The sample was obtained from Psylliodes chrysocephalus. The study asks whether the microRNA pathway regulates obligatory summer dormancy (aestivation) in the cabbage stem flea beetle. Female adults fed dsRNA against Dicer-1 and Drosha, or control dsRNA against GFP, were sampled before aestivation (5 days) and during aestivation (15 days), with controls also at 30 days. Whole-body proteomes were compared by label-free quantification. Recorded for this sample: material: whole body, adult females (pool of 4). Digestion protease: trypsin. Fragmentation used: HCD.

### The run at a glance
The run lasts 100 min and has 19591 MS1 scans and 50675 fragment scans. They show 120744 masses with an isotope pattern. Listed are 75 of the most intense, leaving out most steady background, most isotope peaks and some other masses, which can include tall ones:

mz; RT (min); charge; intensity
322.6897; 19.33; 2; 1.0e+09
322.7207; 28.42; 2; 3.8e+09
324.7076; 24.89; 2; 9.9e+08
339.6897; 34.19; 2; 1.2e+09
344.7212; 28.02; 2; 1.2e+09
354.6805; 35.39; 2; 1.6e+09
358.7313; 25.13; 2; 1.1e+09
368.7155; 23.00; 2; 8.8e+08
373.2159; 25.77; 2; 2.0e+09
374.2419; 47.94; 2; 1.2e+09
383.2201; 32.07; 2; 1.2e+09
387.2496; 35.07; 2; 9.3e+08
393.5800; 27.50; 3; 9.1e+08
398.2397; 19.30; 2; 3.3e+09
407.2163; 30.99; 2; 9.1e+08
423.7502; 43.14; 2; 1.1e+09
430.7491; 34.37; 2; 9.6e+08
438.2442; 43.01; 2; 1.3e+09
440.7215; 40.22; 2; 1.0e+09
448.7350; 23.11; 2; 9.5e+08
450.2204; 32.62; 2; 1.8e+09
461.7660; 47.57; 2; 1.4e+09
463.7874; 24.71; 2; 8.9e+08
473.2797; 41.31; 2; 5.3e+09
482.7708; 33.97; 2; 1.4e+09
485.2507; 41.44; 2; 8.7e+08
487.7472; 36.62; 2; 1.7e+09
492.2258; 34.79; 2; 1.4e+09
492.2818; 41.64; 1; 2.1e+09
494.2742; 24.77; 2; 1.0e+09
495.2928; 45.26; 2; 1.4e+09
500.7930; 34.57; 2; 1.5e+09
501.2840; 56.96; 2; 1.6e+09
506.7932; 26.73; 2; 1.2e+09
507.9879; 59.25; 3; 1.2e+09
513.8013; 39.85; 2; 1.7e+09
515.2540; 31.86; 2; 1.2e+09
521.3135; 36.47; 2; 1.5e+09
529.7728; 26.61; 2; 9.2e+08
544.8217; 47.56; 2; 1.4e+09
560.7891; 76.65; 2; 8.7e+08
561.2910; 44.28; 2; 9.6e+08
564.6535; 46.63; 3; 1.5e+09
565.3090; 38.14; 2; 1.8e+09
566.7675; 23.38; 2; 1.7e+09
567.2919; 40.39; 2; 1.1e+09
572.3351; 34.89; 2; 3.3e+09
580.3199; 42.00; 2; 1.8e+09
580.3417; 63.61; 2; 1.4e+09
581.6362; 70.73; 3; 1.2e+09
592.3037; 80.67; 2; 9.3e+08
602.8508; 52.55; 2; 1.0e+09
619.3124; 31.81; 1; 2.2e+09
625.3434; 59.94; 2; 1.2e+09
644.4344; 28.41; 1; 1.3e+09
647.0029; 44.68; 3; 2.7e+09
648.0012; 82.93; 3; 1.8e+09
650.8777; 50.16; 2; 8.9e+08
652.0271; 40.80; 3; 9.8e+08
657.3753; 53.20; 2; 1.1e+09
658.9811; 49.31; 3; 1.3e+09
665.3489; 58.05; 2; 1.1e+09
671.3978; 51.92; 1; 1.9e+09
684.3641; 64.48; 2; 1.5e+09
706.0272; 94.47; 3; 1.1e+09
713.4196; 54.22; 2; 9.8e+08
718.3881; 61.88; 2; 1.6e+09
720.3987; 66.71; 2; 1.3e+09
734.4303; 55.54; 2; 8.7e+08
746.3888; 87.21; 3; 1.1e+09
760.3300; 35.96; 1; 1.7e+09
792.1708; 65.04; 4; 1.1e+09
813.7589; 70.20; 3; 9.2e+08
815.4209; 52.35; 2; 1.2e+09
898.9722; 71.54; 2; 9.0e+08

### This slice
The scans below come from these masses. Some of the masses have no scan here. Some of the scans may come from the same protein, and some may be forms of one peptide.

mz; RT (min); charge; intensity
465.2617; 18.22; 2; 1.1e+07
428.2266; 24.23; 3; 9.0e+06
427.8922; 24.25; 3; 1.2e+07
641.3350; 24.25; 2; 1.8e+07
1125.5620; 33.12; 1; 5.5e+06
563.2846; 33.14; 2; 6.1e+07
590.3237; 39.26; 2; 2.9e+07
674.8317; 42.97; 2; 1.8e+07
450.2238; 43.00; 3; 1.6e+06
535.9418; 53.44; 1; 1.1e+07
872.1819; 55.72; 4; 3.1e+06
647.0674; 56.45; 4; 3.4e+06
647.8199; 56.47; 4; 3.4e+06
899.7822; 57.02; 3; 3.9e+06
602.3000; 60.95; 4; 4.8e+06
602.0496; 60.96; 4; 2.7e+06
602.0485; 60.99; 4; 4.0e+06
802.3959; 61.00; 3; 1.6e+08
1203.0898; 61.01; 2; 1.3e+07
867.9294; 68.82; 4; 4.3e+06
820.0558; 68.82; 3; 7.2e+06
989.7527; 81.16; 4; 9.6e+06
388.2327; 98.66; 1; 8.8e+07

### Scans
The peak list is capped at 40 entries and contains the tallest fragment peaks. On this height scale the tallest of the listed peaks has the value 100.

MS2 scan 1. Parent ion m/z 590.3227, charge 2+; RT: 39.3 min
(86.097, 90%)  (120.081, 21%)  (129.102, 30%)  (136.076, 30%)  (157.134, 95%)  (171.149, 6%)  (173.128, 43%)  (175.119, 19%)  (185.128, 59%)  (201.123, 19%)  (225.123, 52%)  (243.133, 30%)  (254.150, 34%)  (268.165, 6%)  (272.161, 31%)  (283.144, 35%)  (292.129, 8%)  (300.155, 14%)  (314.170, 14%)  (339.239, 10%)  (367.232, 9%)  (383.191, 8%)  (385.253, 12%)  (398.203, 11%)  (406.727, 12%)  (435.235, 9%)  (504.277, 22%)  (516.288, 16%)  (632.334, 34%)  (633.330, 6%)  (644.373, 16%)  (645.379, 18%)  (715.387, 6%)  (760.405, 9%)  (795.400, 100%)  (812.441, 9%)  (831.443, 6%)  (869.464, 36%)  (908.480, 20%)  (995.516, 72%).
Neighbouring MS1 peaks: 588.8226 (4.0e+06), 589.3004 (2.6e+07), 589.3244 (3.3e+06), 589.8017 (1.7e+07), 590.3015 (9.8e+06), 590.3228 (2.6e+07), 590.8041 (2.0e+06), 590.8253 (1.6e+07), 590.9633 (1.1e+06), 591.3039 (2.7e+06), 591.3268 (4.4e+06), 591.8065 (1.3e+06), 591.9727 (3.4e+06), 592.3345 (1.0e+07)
Match: ALSIYQSLER - 99%
Protein: Phosphoribosylformylglycinamidine synthase (PSYICH_LOCUS4758, A0A9P0CKA6)
Assigned peaks: y1 175.119; y4 504.277; y5 632.334; y6 795.400; y6++ 398.203; y7 908.480; y8 995.516; b2 185.128; b3 272.161; b3-H2O 254.150; b4-H2O 367.232; a2 157.134; LS-CO internal 173.128; LS internal 201.123; LE-H2O internal 225.123; LE internal 243.133; YQ internal 292.129; Imm-L/I 86.097; Imm-Y 136.076

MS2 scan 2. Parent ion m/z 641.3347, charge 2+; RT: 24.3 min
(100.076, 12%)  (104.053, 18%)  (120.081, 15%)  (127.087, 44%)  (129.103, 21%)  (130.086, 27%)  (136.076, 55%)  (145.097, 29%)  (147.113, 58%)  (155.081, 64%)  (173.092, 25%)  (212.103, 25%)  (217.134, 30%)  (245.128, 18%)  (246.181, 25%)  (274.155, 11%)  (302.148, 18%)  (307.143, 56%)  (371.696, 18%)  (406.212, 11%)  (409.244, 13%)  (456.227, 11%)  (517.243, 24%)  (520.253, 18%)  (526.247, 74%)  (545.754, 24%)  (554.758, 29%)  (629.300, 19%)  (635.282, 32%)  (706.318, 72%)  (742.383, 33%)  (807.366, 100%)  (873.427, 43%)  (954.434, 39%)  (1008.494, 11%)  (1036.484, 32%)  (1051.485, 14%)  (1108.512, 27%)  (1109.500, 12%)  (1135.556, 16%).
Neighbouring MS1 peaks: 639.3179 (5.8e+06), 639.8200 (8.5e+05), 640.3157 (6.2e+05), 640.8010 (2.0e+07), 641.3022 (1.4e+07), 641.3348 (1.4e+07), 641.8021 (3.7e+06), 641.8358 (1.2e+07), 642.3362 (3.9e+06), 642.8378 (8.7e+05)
Match: RGSGDGVIMYVK - 90%
Protein: Troponin I (PSYICH_LOCUS2233, A0A9P0G3I4)
Assigned peaks: y1 147.113; y2 246.181; y3 409.244; b7 629.300; b8 742.383; b8++ 371.696; b9 873.427; b10 1036.484; b11 1135.556; y1-H2O 129.103; y1-NH3 130.086; a10 1008.494; Imm-M 104.053; Imm-Y 136.076
Likely interfering peptide: ATGPFTADNVC[+57.0215]K/2 at m/z 640.80, with b2 173.092; y2 307.143; y3 406.212; y4 520.253; y5 635.282; y6 706.318; y7 807.366; y8 954.434; y9 1051.485; y10 1108.512

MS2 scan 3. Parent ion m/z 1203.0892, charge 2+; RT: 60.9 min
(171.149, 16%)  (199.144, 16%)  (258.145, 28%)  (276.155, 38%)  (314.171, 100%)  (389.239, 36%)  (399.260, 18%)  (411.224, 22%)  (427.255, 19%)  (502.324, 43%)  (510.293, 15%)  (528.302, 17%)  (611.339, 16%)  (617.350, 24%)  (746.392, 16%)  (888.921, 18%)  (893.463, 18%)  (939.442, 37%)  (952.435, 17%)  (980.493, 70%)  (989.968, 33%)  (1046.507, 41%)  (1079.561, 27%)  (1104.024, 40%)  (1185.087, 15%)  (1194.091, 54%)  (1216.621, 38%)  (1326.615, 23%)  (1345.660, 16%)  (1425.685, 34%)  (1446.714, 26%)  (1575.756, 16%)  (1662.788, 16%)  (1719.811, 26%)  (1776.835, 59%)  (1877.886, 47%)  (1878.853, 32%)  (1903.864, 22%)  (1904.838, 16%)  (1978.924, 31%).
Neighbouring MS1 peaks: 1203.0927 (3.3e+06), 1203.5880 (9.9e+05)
Match: VVDLTTGGSETEHVSFEDLLEK - 99%
Protein: Troponin I (PSYICH_LOCUS2233, A0A9P0G3I4)
Assigned peaks: y2 276.155; y3 389.239; y4 502.324; y5 617.350; y6 746.392; y7 893.463; y8 980.493; y9 1079.561; y10 1216.621; y11 1345.660; y12 1446.714; y13 1575.756; y14 1662.788; y15 1719.811; y16 1776.835; y16++ 888.921; y17 1877.886; y17++ 939.442; y18 1978.924; y18++ 989.968; y19++ 1046.507; y20++ 1104.024; b2 199.144; b3 314.171; b4 427.255; b5 528.302; b13 1326.615; b14 1425.685; b18 1903.864; b18++ 952.435; y2-H2O 258.145; b5-H2O 510.293; b6-H2O 611.339; a2 171.149; a4 399.260; parent-H2O++ 1194.091

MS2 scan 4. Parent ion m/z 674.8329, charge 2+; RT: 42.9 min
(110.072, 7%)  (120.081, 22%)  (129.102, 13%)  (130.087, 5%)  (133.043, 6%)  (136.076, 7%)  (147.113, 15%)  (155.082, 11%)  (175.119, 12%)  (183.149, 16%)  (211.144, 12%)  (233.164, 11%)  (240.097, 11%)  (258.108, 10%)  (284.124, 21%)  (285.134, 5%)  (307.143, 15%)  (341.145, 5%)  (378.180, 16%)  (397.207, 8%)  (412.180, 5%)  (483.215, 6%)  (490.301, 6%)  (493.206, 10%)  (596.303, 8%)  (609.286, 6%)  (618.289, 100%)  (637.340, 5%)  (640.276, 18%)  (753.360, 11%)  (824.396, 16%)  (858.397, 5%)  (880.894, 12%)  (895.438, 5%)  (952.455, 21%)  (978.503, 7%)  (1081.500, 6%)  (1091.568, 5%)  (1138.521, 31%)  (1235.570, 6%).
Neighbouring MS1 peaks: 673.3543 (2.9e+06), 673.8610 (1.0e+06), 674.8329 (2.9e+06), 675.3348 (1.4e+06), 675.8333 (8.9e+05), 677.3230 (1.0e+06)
Match: LPGEGAALFDAC[+57.0215]K - 99%
Protein: Phosphoribosylformylglycinamidine synthase (PSYICH_LOCUS4758, A0A9P0CKA6)
Assigned peaks: y1 147.113; y2 307.143; y3 378.180; y4 493.206; y5 640.276; y6 753.360; y7 824.396; y8 895.438; y9 952.455; y10 1081.500; y11 1138.521; y12 1235.570; y12++ 618.289; b2 211.144; b4 397.207; b7 596.303; y1-H2O 129.102; y1-NH3 130.087; y12-H2O++ 609.286; a2 183.149; PG internal 155.082; EGA-H2O internal 240.097; EGA internal 258.108; PGE internal 284.124; PGEG internal 341.145; PGEGA internal 412.180; Imm-F 120.081; Imm-C(cam) 133.043

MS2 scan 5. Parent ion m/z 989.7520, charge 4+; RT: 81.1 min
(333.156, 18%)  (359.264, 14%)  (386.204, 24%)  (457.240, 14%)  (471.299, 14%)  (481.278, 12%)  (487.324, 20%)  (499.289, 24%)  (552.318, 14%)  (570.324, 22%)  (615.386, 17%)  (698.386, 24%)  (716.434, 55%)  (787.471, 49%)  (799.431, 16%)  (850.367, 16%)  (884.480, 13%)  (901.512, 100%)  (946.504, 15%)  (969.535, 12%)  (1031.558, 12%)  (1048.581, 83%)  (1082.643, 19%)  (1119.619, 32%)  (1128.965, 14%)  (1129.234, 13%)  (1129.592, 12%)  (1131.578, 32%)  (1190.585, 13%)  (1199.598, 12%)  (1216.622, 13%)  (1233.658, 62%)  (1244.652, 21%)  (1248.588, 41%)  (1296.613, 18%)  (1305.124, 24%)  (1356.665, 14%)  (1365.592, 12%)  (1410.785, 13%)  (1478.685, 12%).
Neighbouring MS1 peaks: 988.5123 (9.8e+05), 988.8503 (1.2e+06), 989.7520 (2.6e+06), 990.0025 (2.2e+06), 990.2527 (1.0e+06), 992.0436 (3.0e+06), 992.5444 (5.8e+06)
Match: LGGSALAQTFGQLGEESPDVHNATDLINAFNATQQLVK as its M+1 isotope - 95%
Protein: Phosphoribosylformylglycinamidine synthase (PSYICH_LOCUS4758, A0A9P0CKA6)
Assigned peaks: y3 359.264; y4 487.324; y5 615.386; y6 716.434; y7 787.471; y8 901.512; y9 1048.581; y10 1119.619; y11 1233.658; y31+++ 1129.234; y33+++ 1190.585; b5 386.204; b6 499.289; b7 570.324; b8 698.386; b9 799.431; b10 946.504; b12 1131.578; b13 1244.652; b25++ 1248.588; b26++ 1305.124; y8-NH3 884.480; y9-NH3 1031.558; y11-NH3 1216.622; b6-H2O 481.278; b7-H2O 552.318; b26-NH3++ 1296.613; FGQ internal 333.156

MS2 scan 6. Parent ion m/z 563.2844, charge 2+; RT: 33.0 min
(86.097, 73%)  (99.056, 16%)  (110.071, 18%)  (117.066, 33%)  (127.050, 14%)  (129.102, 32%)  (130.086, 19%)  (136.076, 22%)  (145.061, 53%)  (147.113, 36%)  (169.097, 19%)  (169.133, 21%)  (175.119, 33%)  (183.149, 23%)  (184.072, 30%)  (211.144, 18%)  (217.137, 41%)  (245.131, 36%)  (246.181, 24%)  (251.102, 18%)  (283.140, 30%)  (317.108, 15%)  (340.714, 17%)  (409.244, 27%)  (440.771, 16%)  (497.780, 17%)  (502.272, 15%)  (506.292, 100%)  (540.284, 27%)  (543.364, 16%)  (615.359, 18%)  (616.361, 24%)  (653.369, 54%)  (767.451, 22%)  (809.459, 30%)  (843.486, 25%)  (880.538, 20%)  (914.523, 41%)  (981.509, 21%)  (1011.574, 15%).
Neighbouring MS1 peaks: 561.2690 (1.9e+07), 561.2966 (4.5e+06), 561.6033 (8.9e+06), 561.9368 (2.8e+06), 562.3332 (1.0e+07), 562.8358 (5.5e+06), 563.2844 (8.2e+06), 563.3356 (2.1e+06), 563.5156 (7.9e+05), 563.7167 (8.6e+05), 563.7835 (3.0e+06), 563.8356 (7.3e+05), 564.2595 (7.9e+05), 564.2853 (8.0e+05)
Relative to scan 2, the neutral mass is about 156.10 Da lighter. The peaks in common include scan 2's y1, y2 and y3.
Match: GSGDGVIMYVK - 99%
Protein: Troponin I (PSYICH_LOCUS2233, A0A9P0G3I4)
Assigned peaks: y1 147.113; y2 246.181; y3 409.244; y4 540.284; y5 653.369; y7 809.459; y9 981.509; b2 145.061; b4 317.108; y1-H2O 129.102; y1-NH3 130.086; b2-H2O 127.050; b3-H2O 184.072; a2 117.066; IM-CO internal 217.137; IM internal 245.131; Imm-L/I 86.097; Imm-Y 136.076

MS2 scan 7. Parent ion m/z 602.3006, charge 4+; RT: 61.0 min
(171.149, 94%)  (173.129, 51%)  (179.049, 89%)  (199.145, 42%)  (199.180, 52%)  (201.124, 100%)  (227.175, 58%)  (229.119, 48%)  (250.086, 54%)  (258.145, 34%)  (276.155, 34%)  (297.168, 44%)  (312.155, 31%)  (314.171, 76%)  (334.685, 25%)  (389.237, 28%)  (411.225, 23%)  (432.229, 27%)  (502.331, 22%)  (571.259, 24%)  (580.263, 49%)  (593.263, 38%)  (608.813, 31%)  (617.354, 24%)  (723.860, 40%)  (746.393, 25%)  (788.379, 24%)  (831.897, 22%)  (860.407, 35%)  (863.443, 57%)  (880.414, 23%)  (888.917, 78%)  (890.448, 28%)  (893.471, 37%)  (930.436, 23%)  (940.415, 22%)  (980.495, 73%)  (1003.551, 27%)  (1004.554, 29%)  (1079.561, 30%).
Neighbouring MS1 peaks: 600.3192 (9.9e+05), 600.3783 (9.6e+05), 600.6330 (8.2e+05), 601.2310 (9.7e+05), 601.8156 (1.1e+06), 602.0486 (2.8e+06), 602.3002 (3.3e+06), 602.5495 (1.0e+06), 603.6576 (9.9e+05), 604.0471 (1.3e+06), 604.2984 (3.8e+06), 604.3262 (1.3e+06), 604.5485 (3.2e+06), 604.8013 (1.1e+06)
Match: VVDLTTGGSETEHVSFEDLLEK as its M+1 isotope - 99%
Protein: Troponin I (PSYICH_LOCUS2233, A0A9P0G3I4)
Assigned peaks: y2 276.155; y3 389.237; y5 617.354; y6 746.393; y7 893.471; y8 980.495; y9 1079.561; y10++ 608.813; y12++ 723.860; y13++ 788.379; y14++ 831.897; y15++ 860.407; y16++ 888.917; b2 199.145; b3 314.171; y2-H2O 258.145; y16-NH3++ 880.414; y17-H2O++ 930.436; a2 171.149; LL-CO internal 199.180; DL-CO internal 201.124; LL internal 227.175; DL internal 229.119

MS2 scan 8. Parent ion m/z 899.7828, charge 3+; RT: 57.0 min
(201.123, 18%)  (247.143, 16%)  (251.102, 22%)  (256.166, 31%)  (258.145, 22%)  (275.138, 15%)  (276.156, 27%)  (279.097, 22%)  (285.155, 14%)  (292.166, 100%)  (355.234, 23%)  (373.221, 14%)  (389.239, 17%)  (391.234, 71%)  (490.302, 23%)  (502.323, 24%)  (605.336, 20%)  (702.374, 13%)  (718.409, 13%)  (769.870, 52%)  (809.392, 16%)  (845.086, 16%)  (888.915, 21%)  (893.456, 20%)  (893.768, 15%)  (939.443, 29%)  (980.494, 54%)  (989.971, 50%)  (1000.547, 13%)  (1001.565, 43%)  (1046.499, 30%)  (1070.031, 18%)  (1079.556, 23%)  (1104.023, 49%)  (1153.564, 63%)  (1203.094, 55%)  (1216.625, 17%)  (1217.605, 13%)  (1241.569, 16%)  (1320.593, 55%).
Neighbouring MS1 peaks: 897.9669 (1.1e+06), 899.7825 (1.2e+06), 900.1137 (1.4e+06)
Match: YKVVDLTTGGSETEHVSFEDLLEK as its M+1 isotope - 99%
Protein: Troponin I (PSYICH_LOCUS2233, A0A9P0G3I4)
Assigned peaks: y2 276.156; y3 389.239; y4 502.323; y7 893.456; y8 980.494; y9 1079.556; y10 1216.625; y16++ 888.915; y17++ 939.443; y18++ 989.971; y19++ 1046.499; y20++ 1104.023; y21++ 1153.564; y22++ 1203.094; b2 292.166; b3 391.234; b4 490.302; b5 605.336; b6 718.409; b15++ 809.392; y2-H2O 258.145; b2-NH3 275.138; b3-H2O 373.221; parent-NH3+++ 893.768

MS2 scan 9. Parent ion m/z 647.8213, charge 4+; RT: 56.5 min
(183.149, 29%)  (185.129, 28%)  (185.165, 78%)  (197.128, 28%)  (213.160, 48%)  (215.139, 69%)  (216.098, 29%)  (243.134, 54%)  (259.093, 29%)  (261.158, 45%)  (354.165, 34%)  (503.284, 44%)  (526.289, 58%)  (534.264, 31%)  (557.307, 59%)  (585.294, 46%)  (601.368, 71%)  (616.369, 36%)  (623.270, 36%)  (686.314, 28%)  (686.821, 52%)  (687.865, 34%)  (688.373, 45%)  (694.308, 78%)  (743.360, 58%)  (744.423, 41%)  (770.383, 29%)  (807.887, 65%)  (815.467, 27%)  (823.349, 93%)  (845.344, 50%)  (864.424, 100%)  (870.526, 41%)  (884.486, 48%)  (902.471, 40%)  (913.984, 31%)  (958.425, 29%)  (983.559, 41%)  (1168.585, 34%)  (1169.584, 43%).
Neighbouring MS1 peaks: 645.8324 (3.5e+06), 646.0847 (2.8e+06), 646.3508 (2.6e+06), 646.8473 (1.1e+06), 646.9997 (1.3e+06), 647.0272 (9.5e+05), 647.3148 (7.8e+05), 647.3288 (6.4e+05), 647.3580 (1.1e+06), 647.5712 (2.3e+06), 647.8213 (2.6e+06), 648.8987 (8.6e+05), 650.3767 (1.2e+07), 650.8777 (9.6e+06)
Match: KEWIKPIMFSGGIGSMEADMTEK as its M+3 isotope - 60%
Protein: Phosphoribosylformylglycinamidine synthase (PSYICH_LOCUS4758, A0A9P0CKA6), if the peptide is right
Assigned peaks: y5 623.270; y6 694.308; y7 823.349; b4 557.307; b12++ 687.865; b12++ isotope 688.373

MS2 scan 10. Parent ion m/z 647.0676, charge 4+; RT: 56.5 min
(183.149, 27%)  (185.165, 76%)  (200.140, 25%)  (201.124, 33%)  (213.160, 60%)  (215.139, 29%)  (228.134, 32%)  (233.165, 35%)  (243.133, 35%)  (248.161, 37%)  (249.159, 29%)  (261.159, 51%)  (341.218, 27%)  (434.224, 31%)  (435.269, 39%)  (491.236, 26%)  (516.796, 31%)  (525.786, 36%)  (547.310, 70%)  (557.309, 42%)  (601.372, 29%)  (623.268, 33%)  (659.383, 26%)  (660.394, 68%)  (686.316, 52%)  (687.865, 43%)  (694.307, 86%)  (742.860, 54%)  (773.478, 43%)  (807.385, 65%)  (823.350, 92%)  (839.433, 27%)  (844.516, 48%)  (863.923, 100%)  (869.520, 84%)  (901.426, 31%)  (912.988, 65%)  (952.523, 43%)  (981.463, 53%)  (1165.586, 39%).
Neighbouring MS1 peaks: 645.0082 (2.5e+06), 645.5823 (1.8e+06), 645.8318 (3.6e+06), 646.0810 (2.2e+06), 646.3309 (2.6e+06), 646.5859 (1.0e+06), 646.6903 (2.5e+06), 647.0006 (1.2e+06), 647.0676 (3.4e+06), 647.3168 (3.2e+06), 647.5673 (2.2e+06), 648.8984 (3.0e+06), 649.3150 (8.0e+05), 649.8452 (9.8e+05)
Match: KEWIKPIMFSGGIGSMEADMTEK - 60%
Protein: Phosphoribosylformylglycinamidine synthase (PSYICH_LOCUS4758, A0A9P0CKA6), if the peptide is right
Assigned peaks: y5 623.268; y6 694.307; y7 823.350; b4 557.309; b12++ 687.865
Likely interfering peptide: ISEITHANDIALIIADTK/3 at m/z 646.69, with b2 201.124; y2 248.161; y4 434.224; y5 547.310; y6 660.394; y7 773.478; y8 844.516; b9 981.463; b11 1165.586

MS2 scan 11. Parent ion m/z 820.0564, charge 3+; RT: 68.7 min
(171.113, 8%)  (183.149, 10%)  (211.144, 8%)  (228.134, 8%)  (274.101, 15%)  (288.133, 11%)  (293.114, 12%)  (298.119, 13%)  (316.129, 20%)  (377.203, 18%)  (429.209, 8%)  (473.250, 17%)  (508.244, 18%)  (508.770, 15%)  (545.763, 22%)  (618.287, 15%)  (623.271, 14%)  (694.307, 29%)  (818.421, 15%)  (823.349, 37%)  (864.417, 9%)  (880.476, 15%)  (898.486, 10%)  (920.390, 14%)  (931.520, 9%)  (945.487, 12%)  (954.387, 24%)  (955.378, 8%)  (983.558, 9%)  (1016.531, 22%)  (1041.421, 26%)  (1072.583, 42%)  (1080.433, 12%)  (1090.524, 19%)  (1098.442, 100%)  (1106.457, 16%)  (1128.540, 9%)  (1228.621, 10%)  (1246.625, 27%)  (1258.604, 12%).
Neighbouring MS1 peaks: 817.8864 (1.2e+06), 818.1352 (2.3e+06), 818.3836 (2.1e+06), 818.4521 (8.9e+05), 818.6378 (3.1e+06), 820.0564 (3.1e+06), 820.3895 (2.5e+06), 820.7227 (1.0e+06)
Match: EWIKPIMFSGGIGSMEADMTEK as its M+1 isotope - 99%
Protein: Phosphoribosylformylglycinamidine synthase (PSYICH_LOCUS4758, A0A9P0CKA6)
Assigned peaks: y3 377.203; y4 508.244; y5 623.271; y6 694.307; y7 823.349; y8 954.387; y9 1041.421; y10 1098.442; b2 316.129; b3 429.209; b7 898.486; b11 1246.625; y10-H2O 1080.433; b2-H2O 298.119; b7-H2O 880.476; b11-H2O 1228.621; a2 288.133; GI internal 171.113; PI-CO internal 183.149; PI internal 211.144; GGI internal 228.134

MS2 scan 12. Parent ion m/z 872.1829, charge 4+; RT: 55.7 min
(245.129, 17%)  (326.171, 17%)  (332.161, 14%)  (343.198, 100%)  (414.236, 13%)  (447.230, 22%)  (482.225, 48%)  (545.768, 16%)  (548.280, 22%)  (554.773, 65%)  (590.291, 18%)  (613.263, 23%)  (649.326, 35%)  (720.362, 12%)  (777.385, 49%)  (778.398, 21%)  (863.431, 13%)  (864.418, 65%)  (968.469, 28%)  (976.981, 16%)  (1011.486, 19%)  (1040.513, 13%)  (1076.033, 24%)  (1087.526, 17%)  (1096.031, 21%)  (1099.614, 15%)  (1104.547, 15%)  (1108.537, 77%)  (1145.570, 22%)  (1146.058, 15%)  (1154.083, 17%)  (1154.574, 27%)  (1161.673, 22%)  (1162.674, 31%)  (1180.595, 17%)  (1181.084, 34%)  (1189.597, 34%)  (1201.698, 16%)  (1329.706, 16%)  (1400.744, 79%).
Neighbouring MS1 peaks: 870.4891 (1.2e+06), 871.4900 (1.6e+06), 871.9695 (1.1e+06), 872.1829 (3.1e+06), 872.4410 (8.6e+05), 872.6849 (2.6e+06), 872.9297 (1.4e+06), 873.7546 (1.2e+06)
Match: QVPTESHLIFTAETHNFPTGVAPFSGATTGTGGR - 90%
Protein: Phosphoribosylformylglycinamidine synthase (PSYICH_LOCUS4758, A0A9P0CKA6)
Assigned peaks: y5 447.230; y6 548.280; y7 649.326; y8 720.362; y9 777.385; y10 864.418; y11 1011.486; y12 1108.537; y12++ 554.773; y13++ 590.291; b17++ 976.981; b19++ 1076.033; b20++ 1104.547; b21++ 1154.083; b22++ 1189.597; y12-H2O++ 545.768; b17-NH3++ 968.469; b20-NH3++ 1096.031; b21-NH3++ 1145.570; b22-H2O++ 1180.595; b22-NH3++ 1181.084; FP internal 245.129; PFS internal 332.161

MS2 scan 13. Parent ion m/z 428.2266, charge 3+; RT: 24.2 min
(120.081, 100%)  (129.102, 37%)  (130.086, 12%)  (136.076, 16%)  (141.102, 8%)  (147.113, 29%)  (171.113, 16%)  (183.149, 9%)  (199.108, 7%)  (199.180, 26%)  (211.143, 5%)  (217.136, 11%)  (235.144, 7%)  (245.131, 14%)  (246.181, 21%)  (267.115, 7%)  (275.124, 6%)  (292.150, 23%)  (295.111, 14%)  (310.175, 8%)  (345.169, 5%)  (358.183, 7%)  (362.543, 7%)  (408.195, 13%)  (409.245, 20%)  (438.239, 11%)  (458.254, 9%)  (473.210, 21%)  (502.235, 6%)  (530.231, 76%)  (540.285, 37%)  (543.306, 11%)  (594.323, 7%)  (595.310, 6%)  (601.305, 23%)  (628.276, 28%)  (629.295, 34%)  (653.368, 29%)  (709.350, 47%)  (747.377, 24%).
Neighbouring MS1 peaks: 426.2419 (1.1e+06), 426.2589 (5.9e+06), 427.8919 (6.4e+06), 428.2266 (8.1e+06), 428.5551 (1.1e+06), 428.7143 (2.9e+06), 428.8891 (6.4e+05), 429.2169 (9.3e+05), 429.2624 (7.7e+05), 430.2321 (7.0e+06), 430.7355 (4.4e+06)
Match: RGSGDGVIMYVK as its M+1 isotope - 99%
Protein: Troponin I (PSYICH_LOCUS2233, A0A9P0G3I4)
Assigned peaks: y1 147.113; y2 246.181; y3 409.245; y4 540.285; y5 653.368; b4 358.183; b5 473.210; b6 530.231; b7 629.295; y1-H2O 129.102; y1-NH3 130.086; a6 502.235; a7 601.305; IMY internal 408.195; Imm-Y 136.076

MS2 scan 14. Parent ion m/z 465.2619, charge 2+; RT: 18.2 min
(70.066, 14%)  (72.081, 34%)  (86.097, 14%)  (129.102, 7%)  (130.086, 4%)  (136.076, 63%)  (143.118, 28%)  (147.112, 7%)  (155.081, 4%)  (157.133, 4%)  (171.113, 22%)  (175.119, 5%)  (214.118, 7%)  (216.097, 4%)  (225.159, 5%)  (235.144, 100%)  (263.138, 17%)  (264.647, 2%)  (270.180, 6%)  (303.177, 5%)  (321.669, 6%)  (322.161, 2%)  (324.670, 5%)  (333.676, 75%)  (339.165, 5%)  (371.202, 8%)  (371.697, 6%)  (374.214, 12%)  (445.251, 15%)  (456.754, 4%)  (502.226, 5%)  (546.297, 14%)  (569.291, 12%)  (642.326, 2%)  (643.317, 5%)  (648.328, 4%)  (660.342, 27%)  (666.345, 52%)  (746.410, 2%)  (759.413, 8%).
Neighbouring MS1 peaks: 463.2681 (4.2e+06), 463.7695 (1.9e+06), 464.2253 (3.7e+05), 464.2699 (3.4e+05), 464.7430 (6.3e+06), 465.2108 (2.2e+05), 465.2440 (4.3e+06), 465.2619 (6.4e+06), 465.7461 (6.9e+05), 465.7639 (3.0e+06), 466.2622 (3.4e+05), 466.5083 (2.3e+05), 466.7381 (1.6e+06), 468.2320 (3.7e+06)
Match: GLVNTAAGAR - 99%
Protein: Phosphoribosylformylglycinamidine synthase (PSYICH_LOCUS4758, A0A9P0CKA6)
Assigned peaks: y1 175.119; y3 303.177; y4 374.214; y5 445.251; y6 546.297; y7 660.342; y8 759.413; b2 171.113; b3 270.180; y6-H2O++ 264.647; y7-H2O 642.326; y7-NH3 643.317; y7-H2O++ 321.669; y7-NH3++ 322.161; y8-H2O++ 371.202; y8-NH3++ 371.697; a2 143.118; VN internal 214.118; NT internal 216.097; Imm-V 72.081; Imm-L/I 86.097

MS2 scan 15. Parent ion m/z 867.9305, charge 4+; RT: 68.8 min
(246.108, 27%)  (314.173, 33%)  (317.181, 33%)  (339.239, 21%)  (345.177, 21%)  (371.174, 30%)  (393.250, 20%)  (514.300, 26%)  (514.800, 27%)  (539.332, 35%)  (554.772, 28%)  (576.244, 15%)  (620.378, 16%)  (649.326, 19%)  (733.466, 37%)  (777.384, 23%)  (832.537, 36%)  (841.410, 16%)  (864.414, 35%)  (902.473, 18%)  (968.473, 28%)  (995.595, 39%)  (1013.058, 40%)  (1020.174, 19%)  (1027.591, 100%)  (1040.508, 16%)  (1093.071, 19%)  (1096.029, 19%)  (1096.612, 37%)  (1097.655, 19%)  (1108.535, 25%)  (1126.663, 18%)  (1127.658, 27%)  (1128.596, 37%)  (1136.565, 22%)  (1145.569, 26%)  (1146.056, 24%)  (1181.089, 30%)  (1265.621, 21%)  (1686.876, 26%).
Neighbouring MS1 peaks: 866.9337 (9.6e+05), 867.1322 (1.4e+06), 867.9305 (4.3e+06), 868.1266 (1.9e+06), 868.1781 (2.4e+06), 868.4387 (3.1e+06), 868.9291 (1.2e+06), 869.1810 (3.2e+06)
Relative to scan 12, the neutral mass is about 17.01 Da lighter. The peaks in common include scan 12's y7, y9, y10, y12 and y12++. Moved by the same mass, divided by the ion's charge: scan 12's b17++ to 968.473, b20++ to 1096.029, b21++ to 1145.569, b22++ to 1181.089.
Match: [-17.0265]-QVPTESHLIFTAETHNFPTGVAPFSGATTGTGGR - 60%
Protein: Phosphoribosylformylglycinamidine synthase (PSYICH_LOCUS4758, A0A9P0CKA6), if the peptide is right
Assigned peaks: y7 649.326; y9 777.384; y10 864.414; y12 1108.535; y12++ 554.772; b17++ 968.473; b20++ 1096.029; b21++ 1145.569; b22++ 1181.089; b21-H2O++ 1136.565

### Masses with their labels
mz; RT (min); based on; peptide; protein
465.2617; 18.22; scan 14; GLVNTAAGAR; Phosphoribosylformylglycinamidine synthase (A0A9P0CKA6)
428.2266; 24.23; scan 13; RGSGDGVIMYVK as its M+1 isotope; Troponin I (A0A9P0G3I4)
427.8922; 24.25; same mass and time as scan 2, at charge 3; RGSGDGVIMYVK; Troponin I (A0A9P0G3I4)
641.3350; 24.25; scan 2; RGSGDGVIMYVK; Troponin I (A0A9P0G3I4)
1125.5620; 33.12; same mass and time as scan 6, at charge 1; GSGDGVIMYVK; Troponin I (A0A9P0G3I4)
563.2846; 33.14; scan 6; GSGDGVIMYVK; Troponin I (A0A9P0G3I4)
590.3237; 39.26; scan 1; ALSIYQSLER; Phosphoribosylformylglycinamidine synthase (A0A9P0CKA6)
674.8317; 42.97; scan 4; LPGEGAALFDAC[+57.0215]K; Phosphoribosylformylglycinamidine synthase (A0A9P0CKA6)
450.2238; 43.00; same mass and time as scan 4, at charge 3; LPGEGAALFDAC[+57.0215]K; Phosphoribosylformylglycinamidine synthase (A0A9P0CKA6)
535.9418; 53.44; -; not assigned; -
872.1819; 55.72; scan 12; QVPTESHLIFTAETHNFPTGVAPFSGATTGTGGR; Phosphoribosylformylglycinamidine synthase (A0A9P0CKA6)
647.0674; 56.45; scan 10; KEWIKPIMFSGGIGSMEADMTEK (uncertain); Phosphoribosylformylglycinamidine synthase (A0A9P0CKA6), if the peptide is right
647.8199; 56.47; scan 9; KEWIKPIMFSGGIGSMEADMTEK as its M+3 isotope (uncertain); Phosphoribosylformylglycinamidine synthase (A0A9P0CKA6), if the peptide is right
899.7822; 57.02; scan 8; YKVVDLTTGGSETEHVSFEDLLEK as its M+1 isotope; Troponin I (A0A9P0G3I4)
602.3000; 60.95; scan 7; VVDLTTGGSETEHVSFEDLLEK as its M+1 isotope; Troponin I (A0A9P0G3I4)
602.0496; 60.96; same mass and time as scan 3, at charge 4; VVDLTTGGSETEHVSFEDLLEK; Troponin I (A0A9P0G3I4)
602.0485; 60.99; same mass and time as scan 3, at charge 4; VVDLTTGGSETEHVSFEDLLEK; Troponin I (A0A9P0G3I4)
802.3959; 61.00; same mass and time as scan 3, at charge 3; VVDLTTGGSETEHVSFEDLLEK; Troponin I (A0A9P0G3I4)
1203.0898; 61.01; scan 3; VVDLTTGGSETEHVSFEDLLEK; Troponin I (A0A9P0G3I4)
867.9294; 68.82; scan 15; [-17.0265]-QVPTESHLIFTAETHNFPTGVAPFSGATTGTGGR (uncertain); Phosphoribosylformylglycinamidine synthase (A0A9P0CKA6), if the peptide is right
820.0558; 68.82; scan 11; EWIKPIMFSGGIGSMEADMTEK as its M+1 isotope; Phosphoribosylformylglycinamidine synthase (A0A9P0CKA6)
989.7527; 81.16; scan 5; LGGSALAQTFGQLGEESPDVHNATDLINAFNATQQLVK as its M+1 isotope; Phosphoribosylformylglycinamidine synthase (A0A9P0CKA6)
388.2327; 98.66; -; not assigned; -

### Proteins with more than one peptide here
- Scans 1, 4, 5, 11, 12 and 14: 6 peptides of Phosphoribosylformylglycinamidine synthase (PSYICH_LOCUS4758, A0A9P0CKA6). These scans cover residues 24-57, 146-167, 371-380, 445-454, 487-499 and 578-615 of its 1044 residues. Scans 9, 10 and 15 may belong here too.
- Scans 2, 3, 6, 7, 8 and 13: 4 peptides of Troponin I (PSYICH_LOCUS2233, A0A9P0G3I4). These scans cover residues 349-360 and 365-388 of its 569 residues.